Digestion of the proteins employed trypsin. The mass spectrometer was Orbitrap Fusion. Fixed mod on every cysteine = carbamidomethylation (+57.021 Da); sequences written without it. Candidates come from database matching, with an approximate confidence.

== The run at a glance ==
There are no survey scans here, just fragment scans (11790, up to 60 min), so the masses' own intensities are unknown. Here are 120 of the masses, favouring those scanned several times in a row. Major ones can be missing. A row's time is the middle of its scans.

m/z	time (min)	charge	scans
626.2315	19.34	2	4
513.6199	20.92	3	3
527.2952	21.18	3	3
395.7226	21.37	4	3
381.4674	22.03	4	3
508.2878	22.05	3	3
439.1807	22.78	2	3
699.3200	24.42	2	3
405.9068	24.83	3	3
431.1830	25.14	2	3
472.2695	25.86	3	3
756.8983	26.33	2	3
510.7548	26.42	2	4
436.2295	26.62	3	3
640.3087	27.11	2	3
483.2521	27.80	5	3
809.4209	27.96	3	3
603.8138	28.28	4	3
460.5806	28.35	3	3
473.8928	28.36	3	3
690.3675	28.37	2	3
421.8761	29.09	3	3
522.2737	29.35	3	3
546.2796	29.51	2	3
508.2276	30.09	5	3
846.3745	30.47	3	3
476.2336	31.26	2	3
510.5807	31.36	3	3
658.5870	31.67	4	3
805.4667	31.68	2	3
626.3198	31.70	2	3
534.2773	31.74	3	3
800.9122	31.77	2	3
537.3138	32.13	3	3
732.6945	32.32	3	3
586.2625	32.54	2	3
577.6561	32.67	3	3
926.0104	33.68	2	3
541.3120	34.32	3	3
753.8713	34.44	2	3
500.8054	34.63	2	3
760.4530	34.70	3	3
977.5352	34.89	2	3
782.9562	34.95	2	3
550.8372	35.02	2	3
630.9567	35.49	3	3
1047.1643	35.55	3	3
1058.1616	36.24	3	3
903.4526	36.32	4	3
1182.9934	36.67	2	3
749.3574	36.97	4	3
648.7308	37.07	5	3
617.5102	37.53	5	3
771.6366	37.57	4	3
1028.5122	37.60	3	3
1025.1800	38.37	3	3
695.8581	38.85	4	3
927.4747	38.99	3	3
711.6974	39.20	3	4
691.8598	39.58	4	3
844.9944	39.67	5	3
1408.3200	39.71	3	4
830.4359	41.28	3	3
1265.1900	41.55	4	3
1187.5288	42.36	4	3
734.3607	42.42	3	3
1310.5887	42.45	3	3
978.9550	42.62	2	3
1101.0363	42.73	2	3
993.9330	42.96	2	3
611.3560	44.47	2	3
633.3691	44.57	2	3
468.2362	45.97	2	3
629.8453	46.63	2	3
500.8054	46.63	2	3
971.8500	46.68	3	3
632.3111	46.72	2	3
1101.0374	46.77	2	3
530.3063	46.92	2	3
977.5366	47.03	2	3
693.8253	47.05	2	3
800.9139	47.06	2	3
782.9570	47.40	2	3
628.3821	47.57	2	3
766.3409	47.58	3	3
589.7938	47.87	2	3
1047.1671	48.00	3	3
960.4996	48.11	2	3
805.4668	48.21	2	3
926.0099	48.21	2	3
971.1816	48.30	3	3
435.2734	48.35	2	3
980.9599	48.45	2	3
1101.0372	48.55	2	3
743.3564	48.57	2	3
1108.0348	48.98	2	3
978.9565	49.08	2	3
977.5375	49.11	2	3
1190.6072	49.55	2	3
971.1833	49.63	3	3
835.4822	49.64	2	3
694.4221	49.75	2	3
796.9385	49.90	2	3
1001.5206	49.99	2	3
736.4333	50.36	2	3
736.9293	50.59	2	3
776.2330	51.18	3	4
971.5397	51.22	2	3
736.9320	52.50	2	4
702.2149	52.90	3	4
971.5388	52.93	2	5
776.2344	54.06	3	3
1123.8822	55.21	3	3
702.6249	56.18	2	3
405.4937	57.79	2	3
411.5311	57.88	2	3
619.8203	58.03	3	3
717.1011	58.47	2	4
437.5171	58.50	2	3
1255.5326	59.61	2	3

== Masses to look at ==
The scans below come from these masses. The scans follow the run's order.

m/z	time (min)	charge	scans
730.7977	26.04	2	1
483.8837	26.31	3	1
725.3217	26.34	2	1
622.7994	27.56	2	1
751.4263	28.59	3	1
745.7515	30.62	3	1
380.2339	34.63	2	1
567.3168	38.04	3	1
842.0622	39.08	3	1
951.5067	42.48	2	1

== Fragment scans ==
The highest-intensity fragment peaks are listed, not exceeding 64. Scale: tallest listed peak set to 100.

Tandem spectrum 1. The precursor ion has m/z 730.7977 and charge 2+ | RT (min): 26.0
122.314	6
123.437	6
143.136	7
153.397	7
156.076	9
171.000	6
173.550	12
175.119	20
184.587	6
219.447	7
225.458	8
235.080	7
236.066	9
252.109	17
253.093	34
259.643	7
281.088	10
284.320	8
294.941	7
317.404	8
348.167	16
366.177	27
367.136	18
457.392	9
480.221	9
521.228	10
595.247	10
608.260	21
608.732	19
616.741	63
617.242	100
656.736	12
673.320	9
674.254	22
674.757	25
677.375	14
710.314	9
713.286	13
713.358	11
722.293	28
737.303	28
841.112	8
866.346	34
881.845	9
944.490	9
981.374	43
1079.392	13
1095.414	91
Call: IDHNDEESCWR
How sure: 99%
Peak annotations:
- 175.119: y1
- 252.109: int HN
- 253.093: int DH
- 348.167: b3-H2O
- 366.177: b3
- 367.136: int DHN
- 480.221: b4
- 521.228: y3
- 595.247: b5
- 608.260: y4
- 616.741: y9 2+
- 674.254: y10 2+
- 674.757: y10 2+ iso1
- 737.303: y5
- 866.346: y6
- 981.374: y7
- 1095.414: y8

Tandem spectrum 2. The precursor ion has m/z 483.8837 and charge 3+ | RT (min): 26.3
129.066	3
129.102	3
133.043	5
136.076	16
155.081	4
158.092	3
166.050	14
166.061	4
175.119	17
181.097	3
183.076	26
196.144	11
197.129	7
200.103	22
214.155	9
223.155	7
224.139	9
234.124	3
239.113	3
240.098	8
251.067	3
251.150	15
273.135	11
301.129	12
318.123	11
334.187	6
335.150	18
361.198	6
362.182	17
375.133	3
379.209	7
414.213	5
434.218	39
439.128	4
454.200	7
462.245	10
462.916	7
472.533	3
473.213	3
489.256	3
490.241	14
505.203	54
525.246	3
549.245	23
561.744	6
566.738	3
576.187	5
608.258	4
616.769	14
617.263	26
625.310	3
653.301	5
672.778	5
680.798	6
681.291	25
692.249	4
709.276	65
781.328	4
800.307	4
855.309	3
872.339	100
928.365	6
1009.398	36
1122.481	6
Call: AQQLHYCDVCR
How sure: 99%
Peak annotations:
- 133.043: C(cam) immonium
- 136.076: Y immonium
- 158.092: y1-NH3
- 175.119: y1
- 183.076: b2-NH3
- 200.103: b2
- 223.155: int LH-CO
- 251.150: int LH
- 273.135: int HY-CO
- 301.129: int HY
- 318.123: y2-NH3
- 335.150: y2
- 362.182: b6-H2O 2+
- 375.133: int CDV
- 379.209: int QLH
- 414.213: int LHY
- 434.218: y3
- 439.128: int YCD
- 505.203: y7 2+
- 549.245: y4
- 561.744: y8 2+
- 576.187: int HYCD
- 616.769: y9-H2O 2+
- 617.263: y9-NH3 2+
- 680.798: y10-H2O 2+
- 681.291: y10-NH3 2+
- 692.249: y5-NH3
- 709.276: y5
- 855.309: y6-NH3
- 872.339: y6
- 1009.398: y7
- 1122.481: y8

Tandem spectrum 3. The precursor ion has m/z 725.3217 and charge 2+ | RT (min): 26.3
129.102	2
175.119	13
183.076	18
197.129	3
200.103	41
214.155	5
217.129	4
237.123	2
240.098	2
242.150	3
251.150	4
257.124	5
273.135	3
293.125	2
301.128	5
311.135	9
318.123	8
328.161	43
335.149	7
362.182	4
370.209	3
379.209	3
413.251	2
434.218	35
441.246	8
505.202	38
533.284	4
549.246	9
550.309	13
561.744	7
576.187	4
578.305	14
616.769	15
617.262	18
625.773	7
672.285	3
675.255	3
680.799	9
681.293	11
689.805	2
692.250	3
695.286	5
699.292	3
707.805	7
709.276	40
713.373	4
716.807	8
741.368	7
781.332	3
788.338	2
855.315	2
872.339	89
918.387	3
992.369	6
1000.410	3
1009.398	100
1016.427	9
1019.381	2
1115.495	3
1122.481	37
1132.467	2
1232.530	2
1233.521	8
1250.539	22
The same neutral mass as scan 2, in a different charge state and at about the same time. The peaks in common include that scan's y3, y4, y5, y6, y7, y7 2+, y8 and y8 2+.
Call: AQQLHYCDVCR
How sure: 99%
Peak annotations:
- 175.119: y1
- 183.076: b2-NH3
- 200.103: b2
- 214.155: int QL-CO
- 242.150: int QL
- 251.150: int LH
- 257.124: int QQ
- 273.135: int HY-CO
- 301.128: int HY
- 311.135: b3-NH3
- 318.123: y2-NH3
- 328.161: b3
- 335.149: y2
- 362.182: b6-H2O 2+
- 370.209: int QQL
- 379.209: int QLH
- 413.251: a4
- 434.218: y3
- 441.246: b4
- 505.202: y7 2+
- 549.246: y4
- 550.309: a5
- 561.744: y8 2+
- 576.187: int HYCD
- 578.305: b5
- 616.769: y9-H2O 2+
- 617.262: y9-NH3 2+
- 625.773: y9 2+
- 680.799: y10-H2O 2+
- 681.293: y10-NH3 2+
- 689.805: y10 2+
- 692.250: y5-NH3
- 709.276: y5
- 713.373: a6
- 716.807: parent-NH3 2+
- 741.368: b6
- 855.315: y6-NH3
- 872.339: y6
- 992.369: y7-NH3
- 1009.398: y7
- 1016.427: b8
- 1115.495: b9
- 1122.481: y8
- 1232.530: y9-H2O
- 1233.521: y9-NH3
- 1250.539: y9

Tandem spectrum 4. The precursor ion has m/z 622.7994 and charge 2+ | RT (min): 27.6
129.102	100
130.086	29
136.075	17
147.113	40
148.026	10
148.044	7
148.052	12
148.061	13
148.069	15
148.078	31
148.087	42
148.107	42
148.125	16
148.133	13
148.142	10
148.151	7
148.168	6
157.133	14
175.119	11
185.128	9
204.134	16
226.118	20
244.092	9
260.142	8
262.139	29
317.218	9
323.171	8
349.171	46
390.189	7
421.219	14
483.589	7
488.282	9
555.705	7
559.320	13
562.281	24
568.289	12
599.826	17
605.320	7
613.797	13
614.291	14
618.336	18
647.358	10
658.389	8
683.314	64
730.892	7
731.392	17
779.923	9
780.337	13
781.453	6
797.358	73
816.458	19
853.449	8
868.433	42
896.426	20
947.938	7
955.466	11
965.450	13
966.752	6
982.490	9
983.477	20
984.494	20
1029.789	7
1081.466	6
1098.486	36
Call: RTYFDNVSDK
How sure: 99%
Peak annotations:
- 129.102: y1-H2O
- 130.086: y1-NH3
- 136.075: Y immonium
- 147.113: y1
- 262.139: y2
- 349.171: y3
- 421.219: b3
- 562.281: y5
- 568.289: b4
- 613.797: parent-H2O 2+
- 614.291: parent-NH3 2+
- 683.314: b5
- 780.337: b6-NH3
- 797.358: b6
- 868.433: a7
- 896.426: b7
- 965.450: b8-H2O
- 1081.466: b9-NH3
- 1098.486: b9

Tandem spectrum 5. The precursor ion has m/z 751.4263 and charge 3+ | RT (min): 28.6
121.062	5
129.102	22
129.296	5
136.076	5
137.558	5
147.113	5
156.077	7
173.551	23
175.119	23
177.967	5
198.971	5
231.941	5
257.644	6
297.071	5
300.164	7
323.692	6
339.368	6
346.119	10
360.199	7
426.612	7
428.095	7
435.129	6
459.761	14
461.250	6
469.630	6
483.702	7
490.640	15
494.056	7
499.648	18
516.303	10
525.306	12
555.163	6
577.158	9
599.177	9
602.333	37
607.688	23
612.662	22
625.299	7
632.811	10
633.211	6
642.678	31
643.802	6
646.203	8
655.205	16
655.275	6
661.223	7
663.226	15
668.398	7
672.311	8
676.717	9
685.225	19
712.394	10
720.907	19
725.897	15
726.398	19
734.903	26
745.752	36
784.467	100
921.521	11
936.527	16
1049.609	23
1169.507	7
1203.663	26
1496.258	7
Call: QPRPVTEKLPANHPLLTGQR
How sure: 90%
Peak annotations:
- 175.119: y1
- 360.199: y3
- 459.761: b8-H2O 2+
- 461.250: y4
- 516.303: b9-H2O 2+
- 525.306: b9 2+
- 602.333: y11 2+
- 668.398: int PVTEKL
- 725.897: b13-H2O 2+
- 726.398: b13-NH3 2+
- 734.903: b13 2+
- 745.752: parent-NH3 3+
- 784.467: y7
- 921.521: y8
- 936.527: b8
- 1049.609: b9
- 1203.663: y11

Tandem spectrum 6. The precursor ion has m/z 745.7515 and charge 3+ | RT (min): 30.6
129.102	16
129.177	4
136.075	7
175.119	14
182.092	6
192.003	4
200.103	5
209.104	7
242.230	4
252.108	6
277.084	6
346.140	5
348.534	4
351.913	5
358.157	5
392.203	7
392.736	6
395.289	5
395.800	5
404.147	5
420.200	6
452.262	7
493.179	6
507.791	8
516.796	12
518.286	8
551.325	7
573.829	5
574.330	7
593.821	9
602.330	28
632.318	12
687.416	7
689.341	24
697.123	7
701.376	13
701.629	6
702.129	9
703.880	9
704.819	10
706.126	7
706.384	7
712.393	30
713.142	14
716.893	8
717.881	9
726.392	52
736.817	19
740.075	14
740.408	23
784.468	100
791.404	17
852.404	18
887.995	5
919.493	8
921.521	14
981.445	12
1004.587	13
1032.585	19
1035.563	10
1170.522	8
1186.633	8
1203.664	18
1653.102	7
Against scan 5, the neutral mass is about 17.02 Da lighter. Recurring here: that scan's y1, y7, y8, y11 and y11 2+. Moved by the same mass, divided by the ion's charge: that scan's b8 to 919.493, b9 to 1032.585, b9 2+ to 516.796, b13 2+ to 726.392.
Call: [Gln->pyro-Glu]-QPRPVTEKLPANHPLLTGQR
How sure: 99%
Peak annotations:
- 175.119: y1
- 252.108: int NH
- 392.736: y7 2+
- 420.200: int PANH
- 452.262: y8-H2O 2+
- 507.791: b9-H2O 2+
- 516.796: b9 2+
- 518.286: y9 2+
- 551.325: int PRPVT
- 574.330: y5
- 593.821: y11-NH3 2+
- 602.330: y11 2+
- 687.416: y6
- 717.881: b13-NH3 2+
- 726.392: b13 2+
- 740.075: parent-NH3 3+
- 740.408: parent-NH3 3+ iso1
- 784.468: y7
- 791.404: b7
- 887.995: b16 2+
- 919.493: b8
- 921.521: y8
- 1004.587: a9
- 1032.585: b9
- 1035.563: y9
- 1186.633: y11-NH3
- 1203.664: y11

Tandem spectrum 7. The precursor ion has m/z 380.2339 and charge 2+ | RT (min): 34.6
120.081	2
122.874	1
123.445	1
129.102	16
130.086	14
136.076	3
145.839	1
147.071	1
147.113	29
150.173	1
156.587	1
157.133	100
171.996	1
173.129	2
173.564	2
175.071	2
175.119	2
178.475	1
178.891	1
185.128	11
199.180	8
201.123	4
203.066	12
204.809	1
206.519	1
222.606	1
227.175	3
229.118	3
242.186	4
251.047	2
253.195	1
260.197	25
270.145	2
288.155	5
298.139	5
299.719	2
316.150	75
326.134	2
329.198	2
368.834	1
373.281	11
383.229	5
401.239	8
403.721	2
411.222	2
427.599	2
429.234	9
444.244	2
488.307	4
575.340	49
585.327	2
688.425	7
Call: ALSDLIK
How sure: 95%
Peak annotations:
- 129.102: y1-H2O
- 130.086: y1-NH3
- 147.113: y1
- 157.133: a2
- 173.129: int LS-CO
- 175.071: int SD-CO
- 185.128: b2
- 199.180: int LI-CO
- 201.123: int LS
- 203.066: int SD
- 227.175: int LI
- 229.118: int DL
- 242.186: y2-H2O
- 260.197: y2
- 298.139: int LSD-H2O
- 316.150: int LSD
- 373.281: y3
- 429.234: int LSDL
- 488.307: y4
- 575.340: y5
- 688.425: y6

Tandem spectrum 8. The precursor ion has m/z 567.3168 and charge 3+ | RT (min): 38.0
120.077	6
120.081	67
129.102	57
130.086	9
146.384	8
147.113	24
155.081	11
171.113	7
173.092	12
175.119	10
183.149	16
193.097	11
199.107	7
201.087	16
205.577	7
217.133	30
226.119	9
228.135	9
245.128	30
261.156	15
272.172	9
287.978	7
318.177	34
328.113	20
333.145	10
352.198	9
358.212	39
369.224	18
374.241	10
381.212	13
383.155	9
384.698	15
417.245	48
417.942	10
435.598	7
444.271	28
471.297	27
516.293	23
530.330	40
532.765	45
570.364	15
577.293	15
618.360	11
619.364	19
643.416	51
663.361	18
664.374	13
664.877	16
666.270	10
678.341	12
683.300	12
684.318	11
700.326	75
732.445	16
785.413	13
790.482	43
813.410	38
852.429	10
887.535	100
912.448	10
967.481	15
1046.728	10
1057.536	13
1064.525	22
Call: VKNDENIPFLLVGNK
How sure: 99%
Peak annotations:
- 120.081: F immonium
- 129.102: y1-H2O
- 130.086: y1-NH3
- 147.113: y1
- 217.133: int PF-CO
- 228.135: int NI
- 245.128: int PF
- 261.156: y2
- 318.177: y3
- 358.212: int IPF
- 374.241: int FLL
- 417.245: y4
- 444.271: y8 2+
- 471.297: int IPFL
- 530.330: y5
- 570.364: int PFLLV
- 577.293: b10-NH3 2+
- 643.416: y6
- 683.300: b6-NH3
- 700.326: b6
- 785.413: a7
- 790.482: y7
- 813.410: b7
- 887.535: y8
- 1057.536: b9

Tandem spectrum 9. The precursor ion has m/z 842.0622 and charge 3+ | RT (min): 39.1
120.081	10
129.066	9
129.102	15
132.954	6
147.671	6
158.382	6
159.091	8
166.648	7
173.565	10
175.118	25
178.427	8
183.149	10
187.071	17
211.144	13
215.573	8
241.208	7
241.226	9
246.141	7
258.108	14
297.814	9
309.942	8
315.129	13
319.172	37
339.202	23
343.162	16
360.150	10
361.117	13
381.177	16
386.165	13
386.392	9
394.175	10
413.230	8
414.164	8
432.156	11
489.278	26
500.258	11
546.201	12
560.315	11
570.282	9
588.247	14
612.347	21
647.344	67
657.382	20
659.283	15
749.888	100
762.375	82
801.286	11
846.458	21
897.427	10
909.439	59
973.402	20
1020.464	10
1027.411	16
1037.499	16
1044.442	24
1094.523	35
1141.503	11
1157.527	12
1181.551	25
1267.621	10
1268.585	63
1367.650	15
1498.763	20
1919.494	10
Call: INDMNAQADALVSSGQFDSAGIGSR
How sure: 99%
Peak annotations:
- 120.081: F immonium
- 129.066: int AG
- 175.118: y1
- 187.071: int AD
- 258.108: int ADA
- 315.129: int QAD
- 319.172: y3
- 343.162: b3
- 360.150: int SSGQ
- 361.117: int NDM
- 386.165: int AQAD
- 432.156: int DMNA
- 489.278: y5
- 560.315: y6
- 588.247: b5
- 647.344: y7
- 659.283: b6
- 762.375: y8
- 909.439: y9
- 973.402: b9
- 1020.464: y10-NH3
- 1027.411: b10-NH3
- 1037.499: y10
- 1044.442: b10
- 1094.523: y11
- 1157.527: b11
- 1181.551: y12
- 1268.585: y13
- 1367.650: y14

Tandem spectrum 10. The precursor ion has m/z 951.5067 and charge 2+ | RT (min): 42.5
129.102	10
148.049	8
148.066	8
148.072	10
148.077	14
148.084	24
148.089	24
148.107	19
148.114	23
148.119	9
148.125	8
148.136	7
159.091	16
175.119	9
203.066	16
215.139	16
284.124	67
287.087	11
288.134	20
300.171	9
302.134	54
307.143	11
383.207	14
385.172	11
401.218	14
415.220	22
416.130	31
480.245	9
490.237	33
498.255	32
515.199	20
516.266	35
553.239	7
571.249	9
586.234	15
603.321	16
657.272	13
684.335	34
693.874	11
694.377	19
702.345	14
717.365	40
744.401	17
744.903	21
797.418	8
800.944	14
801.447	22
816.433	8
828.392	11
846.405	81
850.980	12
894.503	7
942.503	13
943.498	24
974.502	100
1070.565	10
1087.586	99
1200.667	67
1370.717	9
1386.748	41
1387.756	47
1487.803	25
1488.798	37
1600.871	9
Call: DSVLTWLLKENLGGNSR
How sure: 99%
Peak annotations:
- 159.091: W immonium
- 175.119: y1
- 203.066: b2
- 215.139: int LT
- 284.124: b3-H2O
- 288.134: int TW
- 300.171: int WL
- 302.134: b3
- 383.207: int LTW-H2O
- 401.218: int LTW
- 415.220: b4
- 490.237: y5
- 498.255: b5-H2O
- 516.266: b5
- 603.321: y6
- 684.335: b6-H2O
- 693.874: y12 2+
- 694.377: y12 2+ iso1
- 702.345: b6
- 717.365: y7
- 744.401: y13 2+
- 744.903: y13 2+ iso1
- 797.418: b7-H2O
- 800.944: y14 2+
- 801.447: y14 2+ iso1
- 828.392: y8-H2O
- 846.405: y8
- 942.503: parent-H2O 2+
- 974.502: y9
- 1070.565: y10-NH3
- 1087.586: y10
- 1200.667: y11
- 1386.748: y12
- 1387.756: y12 iso1
- 1487.803: y13
- 1488.798: y13 iso1
- 1600.871: y14

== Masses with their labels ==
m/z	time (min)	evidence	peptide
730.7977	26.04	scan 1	IDHNDEESCWR
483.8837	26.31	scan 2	AQQLHYCDVCR
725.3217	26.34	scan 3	AQQLHYCDVCR
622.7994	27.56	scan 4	RTYFDNVSDK
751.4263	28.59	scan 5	QPRPVTEKLPANHPLLTGQR
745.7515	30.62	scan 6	[Gln->pyro-Glu]-QPRPVTEKLPANHPLLTGQR
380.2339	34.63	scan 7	ALSDLIK
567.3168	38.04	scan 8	VKNDENIPFLLVGNK
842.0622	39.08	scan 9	INDMNAQADALVSSGQFDSAGIGSR
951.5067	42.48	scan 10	DSVLTWLLKENLGGNSR